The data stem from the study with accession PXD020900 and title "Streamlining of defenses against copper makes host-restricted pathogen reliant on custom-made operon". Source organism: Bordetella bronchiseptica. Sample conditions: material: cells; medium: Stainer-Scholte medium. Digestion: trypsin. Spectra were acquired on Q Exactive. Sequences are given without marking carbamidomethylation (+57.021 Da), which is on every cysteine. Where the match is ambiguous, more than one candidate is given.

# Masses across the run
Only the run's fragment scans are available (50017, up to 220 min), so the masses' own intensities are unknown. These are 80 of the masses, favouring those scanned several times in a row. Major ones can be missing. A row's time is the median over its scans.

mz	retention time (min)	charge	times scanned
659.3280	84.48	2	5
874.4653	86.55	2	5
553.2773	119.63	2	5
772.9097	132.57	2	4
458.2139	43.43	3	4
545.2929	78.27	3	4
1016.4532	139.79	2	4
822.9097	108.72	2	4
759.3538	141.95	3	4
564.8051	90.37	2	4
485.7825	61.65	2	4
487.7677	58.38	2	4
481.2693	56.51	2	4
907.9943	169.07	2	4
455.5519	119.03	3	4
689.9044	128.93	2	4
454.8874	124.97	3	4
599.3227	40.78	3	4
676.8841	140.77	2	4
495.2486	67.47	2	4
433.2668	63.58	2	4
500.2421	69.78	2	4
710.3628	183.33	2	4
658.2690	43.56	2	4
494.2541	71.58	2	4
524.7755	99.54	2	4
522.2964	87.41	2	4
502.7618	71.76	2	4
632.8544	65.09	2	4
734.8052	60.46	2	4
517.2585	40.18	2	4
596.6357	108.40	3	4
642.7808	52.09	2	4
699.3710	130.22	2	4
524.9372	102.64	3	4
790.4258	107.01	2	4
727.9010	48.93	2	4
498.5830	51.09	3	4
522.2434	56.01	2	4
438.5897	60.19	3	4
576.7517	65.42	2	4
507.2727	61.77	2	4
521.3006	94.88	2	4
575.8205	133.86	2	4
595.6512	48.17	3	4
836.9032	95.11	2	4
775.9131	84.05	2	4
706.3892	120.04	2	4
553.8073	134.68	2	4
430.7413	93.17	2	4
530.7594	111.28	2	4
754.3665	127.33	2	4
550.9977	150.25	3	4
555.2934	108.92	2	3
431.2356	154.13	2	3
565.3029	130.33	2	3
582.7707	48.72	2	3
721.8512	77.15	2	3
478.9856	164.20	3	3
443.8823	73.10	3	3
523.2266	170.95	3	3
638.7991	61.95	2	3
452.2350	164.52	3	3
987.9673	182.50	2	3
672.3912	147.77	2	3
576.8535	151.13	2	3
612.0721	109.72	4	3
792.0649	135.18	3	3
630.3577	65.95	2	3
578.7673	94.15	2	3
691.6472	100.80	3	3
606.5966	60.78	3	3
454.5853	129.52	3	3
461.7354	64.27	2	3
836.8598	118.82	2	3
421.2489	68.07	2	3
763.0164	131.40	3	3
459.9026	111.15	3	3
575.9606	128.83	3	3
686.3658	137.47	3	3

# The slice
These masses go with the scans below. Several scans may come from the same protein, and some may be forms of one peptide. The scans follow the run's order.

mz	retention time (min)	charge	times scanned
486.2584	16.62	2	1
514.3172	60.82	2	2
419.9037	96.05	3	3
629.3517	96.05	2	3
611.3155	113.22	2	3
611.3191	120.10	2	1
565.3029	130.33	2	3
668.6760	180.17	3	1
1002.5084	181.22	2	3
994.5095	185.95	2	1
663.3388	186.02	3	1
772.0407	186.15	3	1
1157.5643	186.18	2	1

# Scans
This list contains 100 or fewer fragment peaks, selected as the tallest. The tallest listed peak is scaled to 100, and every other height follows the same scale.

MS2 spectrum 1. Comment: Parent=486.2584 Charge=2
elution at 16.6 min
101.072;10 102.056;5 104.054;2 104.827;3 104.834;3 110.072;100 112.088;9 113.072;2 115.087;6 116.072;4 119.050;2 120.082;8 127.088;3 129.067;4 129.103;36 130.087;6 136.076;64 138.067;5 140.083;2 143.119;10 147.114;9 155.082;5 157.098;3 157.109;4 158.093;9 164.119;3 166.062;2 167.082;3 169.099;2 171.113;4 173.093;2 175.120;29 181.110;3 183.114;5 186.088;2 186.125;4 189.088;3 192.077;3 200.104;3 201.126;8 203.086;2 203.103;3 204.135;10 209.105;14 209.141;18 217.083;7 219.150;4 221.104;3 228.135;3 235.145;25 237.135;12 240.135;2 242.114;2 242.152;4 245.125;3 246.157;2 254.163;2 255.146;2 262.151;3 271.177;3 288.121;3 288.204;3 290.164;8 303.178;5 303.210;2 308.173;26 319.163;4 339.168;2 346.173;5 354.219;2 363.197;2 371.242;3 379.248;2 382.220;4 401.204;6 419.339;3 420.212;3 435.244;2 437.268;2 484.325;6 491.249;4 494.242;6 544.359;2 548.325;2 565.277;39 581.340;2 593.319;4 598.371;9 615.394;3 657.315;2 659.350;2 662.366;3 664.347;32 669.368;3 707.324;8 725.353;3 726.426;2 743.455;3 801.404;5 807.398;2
Putative peptide: VAHVAMTSR (prob. 99%)
Peak annotations:
mz,ion
104.05,M immonium
110.07,H immonium
112.09,R-NH3 immonium
143.12,a2
157.11,y1-H2O
158.09,y1-NH3
171.11,b2
175.12,y1
245.13,y2-NH3
262.15,y2
290.16,b3-H2O
308.17,b3
346.17,y3-NH3
363.20,y3
401.20,y7^2+
494.24,y4
565.28,y5
664.35,y6
801.40,y7

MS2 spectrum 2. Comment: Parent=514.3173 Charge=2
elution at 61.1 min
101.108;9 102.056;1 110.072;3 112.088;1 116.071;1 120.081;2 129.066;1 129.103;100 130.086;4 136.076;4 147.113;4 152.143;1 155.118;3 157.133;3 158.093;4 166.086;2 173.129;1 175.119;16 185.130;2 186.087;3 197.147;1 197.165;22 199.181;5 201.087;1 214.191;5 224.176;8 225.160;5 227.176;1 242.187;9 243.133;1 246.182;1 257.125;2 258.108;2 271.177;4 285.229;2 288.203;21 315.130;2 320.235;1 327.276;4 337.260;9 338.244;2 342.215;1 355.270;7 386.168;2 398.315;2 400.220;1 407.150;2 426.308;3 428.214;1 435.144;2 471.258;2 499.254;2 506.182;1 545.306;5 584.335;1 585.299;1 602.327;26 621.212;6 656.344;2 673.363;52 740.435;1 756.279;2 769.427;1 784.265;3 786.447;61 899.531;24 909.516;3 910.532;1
Putative peptide: KLIAGGAELR (prob. 99%)
Peak annotations:
mz,ion
101.11,a1
102.06,E immonium
112.09,R-NH3 immonium
129.07,AG internal
157.13,IA-CO internal
158.09,y1-NH3
175.12,y1
185.13,IA internal
186.09,AGG internal
199.18,LI-CO internal
201.09,AE internal
214.19,a2
224.18,b2-H2O
225.16,b2-NH3
227.18,LI internal
242.19,b2
243.13,EL internal
257.13,AGGA internal
258.11,GAE internal
271.18,y2-NH3
288.20,y2
315.13,GGAE internal
327.28,a3
337.26,b3-H2O
338.24,b3-NH3
355.27,b3
398.32,a4
400.22,y3-NH3
426.31,b4
471.26,y4-NH3
545.31,y5
585.30,y6-NH3
602.33,y6
673.36,y7
740.44,b8
769.43,y8-NH3
786.45,y8
899.53,y9

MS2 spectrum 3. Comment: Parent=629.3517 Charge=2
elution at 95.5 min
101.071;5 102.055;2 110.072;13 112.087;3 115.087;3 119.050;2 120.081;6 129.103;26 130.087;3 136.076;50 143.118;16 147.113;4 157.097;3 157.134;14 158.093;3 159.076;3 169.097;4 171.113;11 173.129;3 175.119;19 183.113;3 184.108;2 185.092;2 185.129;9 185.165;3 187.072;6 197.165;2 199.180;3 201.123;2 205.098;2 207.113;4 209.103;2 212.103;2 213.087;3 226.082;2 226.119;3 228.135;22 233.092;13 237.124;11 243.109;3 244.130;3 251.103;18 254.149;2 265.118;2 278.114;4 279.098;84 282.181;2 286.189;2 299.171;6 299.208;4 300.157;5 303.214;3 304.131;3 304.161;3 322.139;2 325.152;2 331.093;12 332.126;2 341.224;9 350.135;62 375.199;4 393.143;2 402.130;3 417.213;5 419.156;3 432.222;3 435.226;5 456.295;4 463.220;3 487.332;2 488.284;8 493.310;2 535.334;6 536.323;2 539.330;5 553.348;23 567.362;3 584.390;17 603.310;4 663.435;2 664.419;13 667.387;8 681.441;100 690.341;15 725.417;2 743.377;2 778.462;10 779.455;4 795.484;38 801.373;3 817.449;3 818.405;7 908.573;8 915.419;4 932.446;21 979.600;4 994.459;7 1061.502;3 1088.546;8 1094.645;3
Putative peptide: YDALNPPALRK (prob. 99%)
Peak annotations:
mz,ion
112.09,R-NH3 immonium
129.10,y1-H2O
130.09,y1-NH3
136.08,Y immonium
147.11,y1
157.13,AL-CO internal
159.08,DA-CO internal
169.10,PA internal
184.11,NP-CO internal
185.13,AL internal
187.07,DA internal
212.10,NP internal
251.10,a2
279.10,b2
282.18,PAL internal
286.19,y2-NH3
299.17,ALN internal
300.16,DAL internal
303.21,y2
322.14,a3
332.13,b3-H2O
341.22,y6^2+
350.14,b3
435.23,a4
463.22,b4
487.33,y4
535.33,PPALR internal
567.36,y5-NH3
584.39,y5
664.42,y6-NH3
681.44,y6
778.46,y7-NH3
795.48,y7
908.57,y8
979.60,y9
Further peaks fit a co-eluting peptide: GLGVNQSDLAER (2+, m/z 629.82): b2 171.11, y1 175.12, b3 228.14, y2 304.16, y3 375.20, y4 488.28, y5 603.31, y6 690.34, y7 818.41, y8 932.45

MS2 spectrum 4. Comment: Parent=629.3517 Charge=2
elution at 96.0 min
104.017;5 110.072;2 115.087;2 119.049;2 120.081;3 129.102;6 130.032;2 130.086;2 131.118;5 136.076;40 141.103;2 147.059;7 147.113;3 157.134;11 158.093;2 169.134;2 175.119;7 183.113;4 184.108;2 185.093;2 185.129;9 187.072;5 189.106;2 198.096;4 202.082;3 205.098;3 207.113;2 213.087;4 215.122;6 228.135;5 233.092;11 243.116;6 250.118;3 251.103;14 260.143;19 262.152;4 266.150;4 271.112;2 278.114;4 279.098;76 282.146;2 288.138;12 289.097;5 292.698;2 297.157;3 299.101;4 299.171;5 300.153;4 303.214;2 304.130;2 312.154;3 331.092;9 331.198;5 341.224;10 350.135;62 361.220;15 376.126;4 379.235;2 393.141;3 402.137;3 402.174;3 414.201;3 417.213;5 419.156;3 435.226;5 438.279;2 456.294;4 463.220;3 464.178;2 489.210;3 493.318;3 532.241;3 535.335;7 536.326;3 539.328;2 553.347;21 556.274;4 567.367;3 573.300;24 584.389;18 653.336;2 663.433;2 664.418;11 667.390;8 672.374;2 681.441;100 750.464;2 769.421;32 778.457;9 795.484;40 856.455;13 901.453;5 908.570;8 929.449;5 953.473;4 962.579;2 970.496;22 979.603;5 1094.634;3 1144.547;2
The same precursor as scan 3. The peaks in common include scan 3's y1, y2, y5, y6, y6^2+, y7, y8 and y9.
Putative peptide: YDALNPPALRK (prob. 99%)
Peak annotations:
mz,ion
129.10,y1-H2O
130.09,y1-NH3
136.08,Y immonium
147.11,y1
157.13,AL-CO internal
185.13,AL internal
187.07,DA internal
228.14,LN internal
251.10,a2
266.15,PPA internal
279.10,b2
292.70,y5^2+
299.17,ALN internal
303.21,y2
341.22,y6^2+
350.14,b3
379.24,PPAL internal
414.20,DALN internal
435.23,a4
463.22,b4
535.34,PPALR internal
567.37,y5-NH3
584.39,y5
664.42,y6-NH3
681.44,y6
778.46,y7-NH3
795.48,y7
908.57,y8
962.58,y9-NH3
979.60,y9
1094.63,y10

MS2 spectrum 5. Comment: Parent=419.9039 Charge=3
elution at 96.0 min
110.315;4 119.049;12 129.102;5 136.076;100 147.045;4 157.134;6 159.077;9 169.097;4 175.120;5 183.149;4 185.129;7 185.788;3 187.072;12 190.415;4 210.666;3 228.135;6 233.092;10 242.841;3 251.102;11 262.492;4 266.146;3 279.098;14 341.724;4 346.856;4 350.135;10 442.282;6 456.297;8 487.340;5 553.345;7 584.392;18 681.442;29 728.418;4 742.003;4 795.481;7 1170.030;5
Same neutral mass as scan 3, at another charge. The peaks in common include that scan's b2, b3, y4, y5, y6 and y7.
Putative peptide: YDALNPPALRK (prob. 99%)
Peak annotations:
mz,ion
129.10,y1-H2O
136.08,Y immonium
157.13,AL-CO internal
159.08,DA-CO internal
169.10,PA internal
185.13,AL internal
187.07,DA internal
228.14,LN internal
251.10,a2
279.10,b2
350.14,b3
487.34,y4
584.39,y5
681.44,y6
795.48,y7

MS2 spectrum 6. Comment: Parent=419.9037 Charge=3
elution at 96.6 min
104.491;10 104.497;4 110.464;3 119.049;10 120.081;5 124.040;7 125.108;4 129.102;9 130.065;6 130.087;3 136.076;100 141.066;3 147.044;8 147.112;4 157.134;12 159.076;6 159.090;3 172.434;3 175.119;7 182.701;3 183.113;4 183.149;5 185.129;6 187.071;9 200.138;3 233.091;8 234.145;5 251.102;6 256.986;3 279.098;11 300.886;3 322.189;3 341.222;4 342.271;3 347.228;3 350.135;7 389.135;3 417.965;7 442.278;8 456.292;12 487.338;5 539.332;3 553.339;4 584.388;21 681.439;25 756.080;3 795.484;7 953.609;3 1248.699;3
Same neutral mass as scan 3, at another charge. Shared peaks include scan 3's b2, b3, y1, y4, y5, y6, y6^2+ and y7.
Putative peptide: YDALNPPALRK (prob. 99%)
Peak annotations:
mz,ion
129.10,y1-H2O
130.09,y1-NH3
136.08,Y immonium
147.11,y1
157.13,AL-CO internal
159.08,DA-CO internal
185.13,AL internal
187.07,DA internal
200.14,y3-NH3^2+
251.10,a2
279.10,b2
341.22,y6^2+
350.14,b3
487.34,y4
584.39,y5
681.44,y6
795.48,y7

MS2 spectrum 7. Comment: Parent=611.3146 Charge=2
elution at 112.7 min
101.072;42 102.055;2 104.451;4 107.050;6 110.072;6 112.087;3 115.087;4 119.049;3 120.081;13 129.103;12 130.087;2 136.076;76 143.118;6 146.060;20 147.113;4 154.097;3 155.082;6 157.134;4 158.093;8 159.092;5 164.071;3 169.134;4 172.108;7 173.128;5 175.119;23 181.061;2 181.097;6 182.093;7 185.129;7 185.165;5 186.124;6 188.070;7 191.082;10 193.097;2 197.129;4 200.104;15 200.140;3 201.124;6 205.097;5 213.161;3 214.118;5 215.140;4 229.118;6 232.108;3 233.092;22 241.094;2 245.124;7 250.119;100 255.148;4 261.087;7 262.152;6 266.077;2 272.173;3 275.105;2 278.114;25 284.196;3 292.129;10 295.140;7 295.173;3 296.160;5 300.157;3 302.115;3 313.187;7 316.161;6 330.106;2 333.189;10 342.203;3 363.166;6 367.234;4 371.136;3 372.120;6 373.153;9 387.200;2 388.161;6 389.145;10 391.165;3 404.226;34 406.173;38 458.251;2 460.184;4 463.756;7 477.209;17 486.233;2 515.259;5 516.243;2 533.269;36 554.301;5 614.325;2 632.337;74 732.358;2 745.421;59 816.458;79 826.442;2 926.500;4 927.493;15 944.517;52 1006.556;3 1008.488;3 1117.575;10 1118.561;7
Putative peptide: NYQAIVEAASR (prob. 99%)
Peak annotations:
mz,ion
101.07,Q immonium
102.06,E immonium
112.09,R-NH3 immonium
136.08,Y immonium
157.13,AI-CO internal
158.09,y1-NH3
172.11,QA-CO internal
175.12,y1
185.13,AI internal
185.17,IV-CO internal
200.10,QA internal
201.12,VE-CO internal
213.16,IV internal
229.12,VE internal
245.12,y2-NH3
250.12,a2
261.09,b2-NH3
262.15,y2
278.11,b2
284.20,AIV internal
292.13,YQ internal
300.16,VEA internal
313.19,QAI internal
316.16,y3-NH3
333.19,y3
342.20,IVE internal
363.17,YQA internal
387.20,y4-NH3
388.16,b3-H2O
389.15,b3-NH3
404.23,y4
406.17,b3
460.18,b4-NH3
463.76,y9-H2O^2+
477.21,b4
515.26,y5-H2O
516.24,y5-NH3
533.27,y5
614.33,y6-H2O
632.34,y6
745.42,y7
816.46,y8
926.50,y9-H2O
927.49,y9-NH3
944.52,y9

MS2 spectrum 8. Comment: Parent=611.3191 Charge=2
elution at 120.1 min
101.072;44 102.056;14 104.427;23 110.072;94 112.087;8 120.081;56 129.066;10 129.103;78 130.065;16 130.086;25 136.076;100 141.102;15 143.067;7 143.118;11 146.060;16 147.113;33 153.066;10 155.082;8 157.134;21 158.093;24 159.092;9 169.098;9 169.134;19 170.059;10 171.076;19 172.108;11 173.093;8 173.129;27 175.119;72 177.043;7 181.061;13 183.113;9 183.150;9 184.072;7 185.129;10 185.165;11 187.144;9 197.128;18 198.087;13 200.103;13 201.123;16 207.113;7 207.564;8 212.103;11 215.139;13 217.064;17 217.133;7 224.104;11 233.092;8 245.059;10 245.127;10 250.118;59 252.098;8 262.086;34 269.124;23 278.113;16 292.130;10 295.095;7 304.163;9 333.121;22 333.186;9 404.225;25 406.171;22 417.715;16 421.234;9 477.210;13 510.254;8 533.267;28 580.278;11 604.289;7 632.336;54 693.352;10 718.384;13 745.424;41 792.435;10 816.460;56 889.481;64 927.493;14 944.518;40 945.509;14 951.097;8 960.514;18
Same precursor as scan 7, but 7 min later. The peaks in common include scan 7's y1, y3, y4, y5, y6, y7, y8 and y9.
Putative peptide: NYQAIVEAASR (prob. 90%)
Peak annotations:
mz,ion
101.07,Q immonium
102.06,E immonium
112.09,R-NH3 immonium
136.08,Y immonium
158.09,y1-NH3
175.12,y1
245.13,y2-NH3
250.12,a2
278.11,b2
333.19,y3
404.23,y4
406.17,b3
477.21,b4
533.27,y5
632.34,y6
745.42,y7
816.46,y8
927.49,y9-NH3
944.52,y9

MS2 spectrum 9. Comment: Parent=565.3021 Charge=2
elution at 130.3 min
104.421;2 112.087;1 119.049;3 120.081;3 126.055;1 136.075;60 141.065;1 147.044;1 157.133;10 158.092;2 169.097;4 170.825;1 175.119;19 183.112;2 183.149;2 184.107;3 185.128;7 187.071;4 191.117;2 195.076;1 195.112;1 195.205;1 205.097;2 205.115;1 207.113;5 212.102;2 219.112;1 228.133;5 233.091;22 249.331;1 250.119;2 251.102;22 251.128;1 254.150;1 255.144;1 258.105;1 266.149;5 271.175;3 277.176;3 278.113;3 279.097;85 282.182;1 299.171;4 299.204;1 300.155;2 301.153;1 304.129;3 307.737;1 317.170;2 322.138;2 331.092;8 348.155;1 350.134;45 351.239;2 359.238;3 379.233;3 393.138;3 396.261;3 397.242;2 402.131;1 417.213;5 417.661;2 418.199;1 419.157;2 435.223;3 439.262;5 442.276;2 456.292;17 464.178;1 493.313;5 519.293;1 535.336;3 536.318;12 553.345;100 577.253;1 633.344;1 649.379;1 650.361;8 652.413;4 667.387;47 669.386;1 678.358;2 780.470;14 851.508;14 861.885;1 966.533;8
Relative to scan 3, the neutral mass is about 128.10 Da lighter. Shared peaks include scan 3's b2 and b3. Shifted by that mass, divided by the ion's charge: that scan's y2 to 175.12 (y1 here), y4 to 359.24 (y3 here), y5 to 456.29 (y4 here), y6 to 553.35 (y5 here), y6^2+ to 277.18 (y5^2+ here).
Putative peptide: YDALNPPALR (prob. 99%)
Peak annotations:
mz,ion
112.09,R-NH3 immonium
136.08,Y immonium
157.13,AL-CO internal
158.09,y1-NH3
169.10,PA internal
175.12,y1
184.11,NP-CO internal
185.13,AL internal
187.07,DA internal
195.11,PP internal
212.10,NP internal
228.13,LN internal
251.10,a2
266.15,PPA internal
271.18,y2-NH3
277.18,y5^2+
279.10,b2
282.18,PAL internal
299.17,ALN internal
300.16,DAL internal
322.14,a3
350.13,b3
359.24,y3
379.23,PPAL internal
439.26,y4-NH3
456.29,y4
536.32,y5-NH3
553.35,y5
650.36,y6-NH3
667.39,y6
780.47,y7
851.51,y8
966.53,y9

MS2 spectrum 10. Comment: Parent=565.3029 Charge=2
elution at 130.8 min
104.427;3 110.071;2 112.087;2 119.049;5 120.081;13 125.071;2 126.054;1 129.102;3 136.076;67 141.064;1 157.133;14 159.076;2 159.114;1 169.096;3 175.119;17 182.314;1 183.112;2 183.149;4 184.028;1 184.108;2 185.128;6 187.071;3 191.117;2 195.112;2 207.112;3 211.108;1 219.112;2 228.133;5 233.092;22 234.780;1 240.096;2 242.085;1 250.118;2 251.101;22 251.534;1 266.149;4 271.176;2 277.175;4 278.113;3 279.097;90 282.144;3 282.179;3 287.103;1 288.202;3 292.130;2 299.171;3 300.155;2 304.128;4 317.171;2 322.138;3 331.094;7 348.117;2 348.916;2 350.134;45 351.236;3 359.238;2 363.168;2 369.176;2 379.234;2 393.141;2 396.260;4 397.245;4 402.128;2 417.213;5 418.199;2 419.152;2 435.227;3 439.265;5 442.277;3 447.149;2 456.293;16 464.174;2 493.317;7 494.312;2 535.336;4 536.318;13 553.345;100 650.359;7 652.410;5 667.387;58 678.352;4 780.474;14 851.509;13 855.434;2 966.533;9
The same precursor as scan 9. Recurring here: that scan's y3, y4, y5, y5^2+, y6, y7, y8 and y9.
Putative peptide: YDALNPPALR (prob. 99%)
Peak annotations:
mz,ion
112.09,R-NH3 immonium
136.08,Y immonium
157.13,AL-CO internal
159.08,DA-CO internal
169.10,PA internal
175.12,y1
185.13,AL internal
187.07,DA internal
195.11,PP internal
228.13,LN internal
251.10,a2
266.15,PPA internal
271.18,y2-NH3
277.18,y5^2+
279.10,b2
282.18,PAL internal
288.20,y2
299.17,ALN internal
300.16,DAL internal
322.14,a3
350.13,b3
359.24,y3
379.23,PPAL internal
439.27,y4-NH3
456.29,y4
536.32,y5-NH3
553.35,y5
650.36,y6-NH3
667.39,y6
780.47,y7
851.51,y8
966.53,y9

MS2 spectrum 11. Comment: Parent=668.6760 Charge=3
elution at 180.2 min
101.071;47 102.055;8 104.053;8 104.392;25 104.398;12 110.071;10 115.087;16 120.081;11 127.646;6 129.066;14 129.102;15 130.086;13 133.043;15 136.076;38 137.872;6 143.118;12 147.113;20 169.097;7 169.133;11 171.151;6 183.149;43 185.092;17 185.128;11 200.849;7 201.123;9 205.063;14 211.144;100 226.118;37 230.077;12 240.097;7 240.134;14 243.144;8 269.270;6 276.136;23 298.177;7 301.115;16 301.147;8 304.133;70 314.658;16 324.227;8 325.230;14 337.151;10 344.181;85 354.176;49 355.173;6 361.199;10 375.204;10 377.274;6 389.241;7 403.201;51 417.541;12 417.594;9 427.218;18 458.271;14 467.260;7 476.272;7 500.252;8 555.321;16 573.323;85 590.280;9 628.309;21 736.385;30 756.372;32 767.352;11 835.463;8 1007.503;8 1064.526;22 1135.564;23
Putative peptide: M[+15.9949]GVVPQQLAGGDVYPSLEK (prob. 99%)
Peak annotations:
mz,ion
101.07,Q immonium
102.06,E immonium
104.05,M immonium
129.10,y1-H2O
130.09,y1-NH3
136.08,Y immonium
147.11,y1
205.06,b2
230.08,GGD internal
240.13,b3-CH4SO
276.14,a3
298.18,PSL internal
301.12,AGGD internal
304.13,b3
354.18,PQQ internal
375.20,a4
389.24,y3
403.20,b4
427.22,PSLE internal
467.26,PQQL internal
476.27,y4
500.25,b5
555.32,y5-H2O
573.32,y5
628.31,b6
736.39,y6
756.37,b7
835.46,y7
1007.50,y9
1064.53,y10
1135.56,y11

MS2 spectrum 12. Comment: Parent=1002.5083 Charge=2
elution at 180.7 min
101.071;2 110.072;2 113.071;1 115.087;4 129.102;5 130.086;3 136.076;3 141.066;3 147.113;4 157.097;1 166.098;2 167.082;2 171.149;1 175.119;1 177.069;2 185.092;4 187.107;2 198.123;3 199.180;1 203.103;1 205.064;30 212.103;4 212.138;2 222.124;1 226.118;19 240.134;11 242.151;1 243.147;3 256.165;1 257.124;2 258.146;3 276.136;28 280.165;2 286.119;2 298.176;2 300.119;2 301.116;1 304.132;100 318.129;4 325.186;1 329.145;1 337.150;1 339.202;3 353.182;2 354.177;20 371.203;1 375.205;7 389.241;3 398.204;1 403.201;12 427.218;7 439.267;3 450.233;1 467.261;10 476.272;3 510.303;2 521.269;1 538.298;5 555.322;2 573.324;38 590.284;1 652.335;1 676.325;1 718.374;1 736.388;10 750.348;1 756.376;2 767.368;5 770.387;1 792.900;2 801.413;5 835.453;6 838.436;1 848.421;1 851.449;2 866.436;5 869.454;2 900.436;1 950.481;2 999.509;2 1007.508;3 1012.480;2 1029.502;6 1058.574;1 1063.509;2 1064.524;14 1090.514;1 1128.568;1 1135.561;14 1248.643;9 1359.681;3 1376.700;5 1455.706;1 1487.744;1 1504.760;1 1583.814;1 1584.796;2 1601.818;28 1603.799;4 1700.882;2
Same neutral mass as scan 11, in a different charge state. Shared peaks include scan 11's y3, y4, y5, y6, y7, y9, y10 and y11.
Putative peptide: M[+15.9949]GVVPQQLAGGDVYPSLEK (prob. 99%)
Peak annotations:
mz,ion
101.07,Q immonium
129.10,y1-H2O
130.09,y1-NH3
136.08,Y immonium
141.07,b2-CH4SO
147.11,y1
157.10,GV internal
167.08,PS-H2O internal
177.07,a2
185.09,PS internal
198.12,PQ-CO internal
205.06,b2
226.12,PQ internal
240.13,b3-CH4SO
242.15,QL internal
256.17,GVV internal
257.12,QQ internal
258.15,y2-H2O
276.14,a3
280.17,PSL-H2O internal
286.12,b3-H2O
298.18,PSL internal
301.12,AGGD internal
304.13,b3
325.19,VPQ internal
329.15,GGDV internal
339.20,b4-CH4SO
354.18,PQQ internal
375.21,a4
389.24,y3
403.20,b4
427.22,PSLE internal
467.26,PQQL internal
476.27,y4
538.30,PQQLA internal
573.32,y5
718.37,y6-H2O
736.39,y6
756.38,b7
792.90,y15-NH3^2+
801.41,y15^2+
835.45,y7
851.45,b8-H2O
869.45,b8
950.48,y8
1007.51,y9
1064.52,y10
1135.56,y11
1248.64,y12
1359.68,y13-NH3
1376.70,y13
1487.74,y14-NH3
1504.76,y14
1583.81,y15-H2O
1584.80,y15-NH3
1601.82,y15
1700.88,y16

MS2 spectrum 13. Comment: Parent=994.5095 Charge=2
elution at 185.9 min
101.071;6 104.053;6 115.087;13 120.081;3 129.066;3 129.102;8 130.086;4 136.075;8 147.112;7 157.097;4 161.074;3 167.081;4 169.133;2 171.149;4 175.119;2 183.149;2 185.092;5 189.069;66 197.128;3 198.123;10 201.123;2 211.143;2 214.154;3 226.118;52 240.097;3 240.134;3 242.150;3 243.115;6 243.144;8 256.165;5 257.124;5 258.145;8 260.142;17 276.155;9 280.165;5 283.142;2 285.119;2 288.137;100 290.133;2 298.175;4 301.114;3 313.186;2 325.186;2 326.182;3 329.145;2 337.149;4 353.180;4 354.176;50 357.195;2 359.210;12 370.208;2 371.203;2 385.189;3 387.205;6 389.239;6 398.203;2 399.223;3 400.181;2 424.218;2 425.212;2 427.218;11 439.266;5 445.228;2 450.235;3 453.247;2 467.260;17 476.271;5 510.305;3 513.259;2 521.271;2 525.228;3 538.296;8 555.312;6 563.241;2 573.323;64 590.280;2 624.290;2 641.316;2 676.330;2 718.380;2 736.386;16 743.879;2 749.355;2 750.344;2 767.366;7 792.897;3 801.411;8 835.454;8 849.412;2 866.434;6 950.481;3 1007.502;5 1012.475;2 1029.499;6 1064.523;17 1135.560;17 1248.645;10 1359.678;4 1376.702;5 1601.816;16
Compared with scan 12, the neutral mass is about 16.00 Da lighter. Shared peaks include scan 12's y8, y9, y10, y11, y12, y13, y15 and y15^2+. Moved by the same mass: scan 12's b2 to 189.07, b3 to 288.14, b4 to 387.21.
Putative peptide: MGVVPQQLAGGDVYPSLEK (prob. 99%)
Peak annotations:
mz,ion
101.07,Q immonium
104.05,M immonium
129.07,AG internal
129.10,y1-H2O
130.09,y1-NH3
136.08,Y immonium
147.11,y1
157.10,GV internal
161.07,a2
167.08,PS-H2O internal
169.13,VP-CO internal
185.09,PS internal
189.07,b2
197.13,VP internal
198.12,PQ-CO internal
201.12,SL internal
214.15,QL-CO internal
226.12,PQ internal
242.15,QL internal
256.17,GVV internal
257.12,QQ internal
258.15,y2-H2O
260.14,a3
276.16,y2
280.17,PSL-H2O internal
288.14,b3
298.18,PSL internal
301.11,AGGD internal
313.19,QLA internal
325.19,VPQ internal
329.15,GGDV internal
354.18,PQQ internal
359.21,a4
370.21,QQL internal
387.21,b4
389.24,y3
427.22,PSLE internal
453.25,VPQQ internal
467.26,PQQL internal
476.27,y4
538.30,PQQLA internal
555.31,y5-H2O
573.32,y5
718.38,y6-H2O
736.39,y6
743.88,y14-H2O^2+
792.90,y15-NH3^2+
801.41,y15^2+
835.45,y7
950.48,y8
1007.50,y9
1064.52,y10
1135.56,y11
1248.65,y12
1359.68,y13-NH3
1376.70,y13
1601.82,y15

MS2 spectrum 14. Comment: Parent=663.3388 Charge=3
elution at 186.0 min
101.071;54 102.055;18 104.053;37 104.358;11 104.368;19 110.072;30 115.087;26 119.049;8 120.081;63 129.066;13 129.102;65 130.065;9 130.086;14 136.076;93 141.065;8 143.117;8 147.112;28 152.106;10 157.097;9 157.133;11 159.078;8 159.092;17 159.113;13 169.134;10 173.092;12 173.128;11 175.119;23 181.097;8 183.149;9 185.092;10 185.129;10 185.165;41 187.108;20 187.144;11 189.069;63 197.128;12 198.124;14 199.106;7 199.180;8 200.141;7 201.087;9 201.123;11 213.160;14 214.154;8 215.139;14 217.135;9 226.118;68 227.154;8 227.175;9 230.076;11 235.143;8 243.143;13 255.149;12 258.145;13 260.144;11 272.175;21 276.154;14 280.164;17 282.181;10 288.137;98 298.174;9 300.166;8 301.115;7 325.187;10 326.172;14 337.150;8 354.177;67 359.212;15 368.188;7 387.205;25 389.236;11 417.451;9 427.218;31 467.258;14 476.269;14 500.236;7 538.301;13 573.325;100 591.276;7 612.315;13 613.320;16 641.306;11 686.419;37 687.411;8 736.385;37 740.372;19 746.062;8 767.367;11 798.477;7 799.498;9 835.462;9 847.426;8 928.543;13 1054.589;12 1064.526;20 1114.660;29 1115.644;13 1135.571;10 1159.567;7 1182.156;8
Same neutral mass as scan 13, in a different charge state and at about the same time. Shared peaks include that scan's y2, y3, y4, y5, y6, y7, y10 and y11.
Putative peptide: MGVVPQQLAGGDVYPSLEK (prob. 90%)
Peak annotations:
mz,ion
101.07,Q immonium
102.06,E immonium
104.05,M immonium
129.10,y1-H2O
130.09,y1-NH3
136.08,Y immonium
147.11,y1
189.07,b2
230.08,GGD internal
258.15,y2-H2O
260.14,a3
276.15,y2
280.16,PSL-H2O internal
288.14,b3
298.17,PSL internal
301.12,AGGD internal
325.19,VPQ internal
354.18,PQQ internal
359.21,a4
387.21,b4
389.24,y3
427.22,PSLE internal
467.26,PQQL internal
476.27,y4
538.30,PQQLA internal
573.33,y5
612.32,b6
736.39,y6
740.37,b7
835.46,y7
1064.53,y10
1135.57,y11

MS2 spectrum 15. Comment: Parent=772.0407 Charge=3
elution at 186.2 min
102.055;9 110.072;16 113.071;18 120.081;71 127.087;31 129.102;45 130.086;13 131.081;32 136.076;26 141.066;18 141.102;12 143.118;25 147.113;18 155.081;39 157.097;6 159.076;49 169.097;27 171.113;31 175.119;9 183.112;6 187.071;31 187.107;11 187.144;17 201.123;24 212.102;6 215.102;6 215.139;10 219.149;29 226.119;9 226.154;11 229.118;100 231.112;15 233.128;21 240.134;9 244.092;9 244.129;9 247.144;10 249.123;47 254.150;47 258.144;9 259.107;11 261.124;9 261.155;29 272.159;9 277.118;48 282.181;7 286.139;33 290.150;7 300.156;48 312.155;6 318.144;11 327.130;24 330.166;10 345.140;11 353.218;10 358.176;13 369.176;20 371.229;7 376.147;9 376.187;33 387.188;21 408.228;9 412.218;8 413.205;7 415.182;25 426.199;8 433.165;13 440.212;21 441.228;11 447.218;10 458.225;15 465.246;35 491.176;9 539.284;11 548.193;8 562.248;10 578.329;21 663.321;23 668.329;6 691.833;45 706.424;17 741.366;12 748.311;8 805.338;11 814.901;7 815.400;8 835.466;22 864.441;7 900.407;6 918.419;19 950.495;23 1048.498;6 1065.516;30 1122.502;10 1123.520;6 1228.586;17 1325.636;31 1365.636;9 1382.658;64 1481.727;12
Putative peptide: GTLDAVEFVGPYDDEKLGFNK (prob. 90%)
Peak annotations:
mz,ion
102.06,E immonium
120.08,F immonium
127.09,GP-CO internal
129.10,y1-H2O
130.09,y1-NH3
131.08,y2^2+
136.08,Y immonium
141.07,b2-H2O
143.12,AV-CO internal
147.11,y1
155.08,GP internal
157.10,VG internal
159.08,b2
171.11,AV internal
187.07,DA internal
187.14,TL-CO internal
201.12,LD-CO internal
215.14,TL internal
219.15,FV-CO internal
229.12,LD internal
233.13,y4^2+
240.13,EK-H2O internal
244.13,y2-NH3
247.14,FV internal
249.12,EF-CO internal
254.15,b3-H2O
258.14,EK internal
259.11,EF-H2O internal
261.12,PY internal
261.16,y2
272.16,b3
277.12,EF internal
286.14,DAV internal
300.16,LDA internal
312.16,TLD-H2O internal
318.14,GPY internal
330.17,TLD internal
353.22,EKL-H2O internal
358.18,VEF-H2O internal
369.18,b4-H2O
371.23,EKL internal
376.15,PYD internal
376.19,VEF internal
387.19,b4
408.23,y3
415.18,DAVE internal
440.21,b5-H2O
458.23,b5
465.25,y4
491.18,PYDD internal
539.28,b6-H2O
578.33,y5
663.32,y11^2+
668.33,b7-H2O
691.83,y12^2+
706.42,y6
741.37,y13^2+
748.31,PYDDEK internal
814.90,y14^2+
815.40,b8-H2O
835.47,y7
950.50,y8
1048.50,y9-NH3
1065.52,y9
1228.59,y10
1325.64,y11
1365.64,y12-NH3
1382.66,y12
1481.73,y13

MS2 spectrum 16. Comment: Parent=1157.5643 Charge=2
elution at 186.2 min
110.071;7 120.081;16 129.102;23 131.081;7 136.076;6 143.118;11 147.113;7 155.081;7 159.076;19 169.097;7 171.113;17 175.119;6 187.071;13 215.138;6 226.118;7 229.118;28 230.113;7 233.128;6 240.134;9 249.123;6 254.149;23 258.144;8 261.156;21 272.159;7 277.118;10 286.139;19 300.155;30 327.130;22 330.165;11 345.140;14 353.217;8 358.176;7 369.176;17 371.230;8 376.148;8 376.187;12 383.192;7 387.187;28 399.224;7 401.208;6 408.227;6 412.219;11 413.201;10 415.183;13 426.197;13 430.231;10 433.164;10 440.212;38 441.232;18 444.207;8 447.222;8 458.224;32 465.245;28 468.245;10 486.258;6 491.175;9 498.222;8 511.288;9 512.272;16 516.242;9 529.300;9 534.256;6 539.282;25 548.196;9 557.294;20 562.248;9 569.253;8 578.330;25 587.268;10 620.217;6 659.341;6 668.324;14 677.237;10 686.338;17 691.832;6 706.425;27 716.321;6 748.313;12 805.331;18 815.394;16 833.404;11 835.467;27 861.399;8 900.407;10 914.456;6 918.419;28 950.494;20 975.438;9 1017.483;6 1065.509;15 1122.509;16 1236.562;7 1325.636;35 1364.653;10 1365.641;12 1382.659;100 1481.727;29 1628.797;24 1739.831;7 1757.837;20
The same neutral mass as scan 15, at another charge and at about the same time. Recurring here: that scan's y5, y6, y7, y8, y11, y12, y12^2+ and y13.
Putative peptide: GTLDAVEFVGPYDDEKLGFNK (prob. 99%)
Peak annotations:
mz,ion
120.08,F immonium
129.10,y1-H2O
131.08,a2
136.08,Y immonium
143.12,AV-CO internal
147.11,y1
155.08,GP internal
159.08,b2
171.11,AV internal
187.07,DA internal
215.14,TL internal
229.12,LD internal
240.13,EK-H2O internal
249.12,EF-CO internal
254.15,b3-H2O
258.14,EK internal
261.16,y2
272.16,b3
277.12,EF internal
286.14,DAV internal
300.16,LDA internal
330.17,TLD internal
353.22,EKL-H2O internal
358.18,VEF-H2O internal
369.18,b4-H2O
371.23,EKL internal
376.15,PYD internal
376.19,VEF internal
387.19,b4
399.22,LDAV internal
408.23,y3
415.18,DAVE internal
430.23,a5
440.21,b5-H2O
447.22,AVEF internal
458.22,b5
465.25,y4
486.26,DEKL internal
491.18,PYDD internal
529.30,a6
539.28,b6-H2O
557.29,b6
578.33,y5
620.22,PYDDE internal
668.32,b7-H2O
686.34,b7
691.83,y12^2+
706.43,y6
748.31,PYDDEK internal
815.39,b8-H2O
833.40,b8
835.47,y7
914.46,b9-H2O
950.49,y8
1325.64,y11
1365.64,y12-NH3
1382.66,y12
1481.73,y13
1628.80,y14
1739.83,y15-H2O
1757.84,y15

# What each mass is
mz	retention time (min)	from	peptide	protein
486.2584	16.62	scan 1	VAHVAMTSR	ABC transporter, substrate-binding protein, family 7 (A0ABR4RIB3)
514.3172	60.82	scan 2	KLIAGGAELR	ABC transporter, substrate-binding protein, family 7 (A0ABR4RIB3)
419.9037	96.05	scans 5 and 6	YDALNPPALRK	ABC transporter, substrate-binding protein, family 7 (A0ABR4RIB3)
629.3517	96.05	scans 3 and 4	YDALNPPALRK	ABC transporter, substrate-binding protein, family 7 (A0ABR4RIB3)
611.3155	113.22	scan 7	NYQAIVEAASR	ABC transporter, substrate-binding protein, family 7 (A0ABR4RIB3)
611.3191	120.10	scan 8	NYQAIVEAASR	ABC transporter, substrate-binding protein, family 7 (A0ABR4RIB3)
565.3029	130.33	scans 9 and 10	YDALNPPALR	ABC transporter, substrate-binding protein, family 7 (A0ABR4RIB3)
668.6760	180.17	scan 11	M[+15.9949]GVVPQQLAGGDVYPSLEK	ABC transporter, substrate-binding protein, family 7 (A0ABR4RIB3)
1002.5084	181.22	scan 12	M[+15.9949]GVVPQQLAGGDVYPSLEK	ABC transporter, substrate-binding protein, family 7 (A0ABR4RIB3)
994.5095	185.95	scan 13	MGVVPQQLAGGDVYPSLEK	ABC transporter, substrate-binding protein, family 7 (A0ABR4RIB3)
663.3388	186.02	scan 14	MGVVPQQLAGGDVYPSLEK	ABC transporter, substrate-binding protein, family 7 (A0ABR4RIB3)
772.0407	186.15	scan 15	GTLDAVEFVGPYDDEKLGFNK	ABC transporter, substrate-binding protein, family 7 (A0ABR4RIB3)
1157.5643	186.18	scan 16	GTLDAVEFVGPYDDEKLGFNK	ABC transporter, substrate-binding protein, family 7 (A0ABR4RIB3)

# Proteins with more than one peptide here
- Scans 1, 2, 3, 4, 5, 6, 7, 8, 9, 10, 11, 12, 13, 14, 15 and 16: 7 peptides of ABC transporter, substrate-binding protein, family 7 (L490_4178, A0ABR4RIB3). These scans cover residues 190-229 and 261-300 of its 365 residues.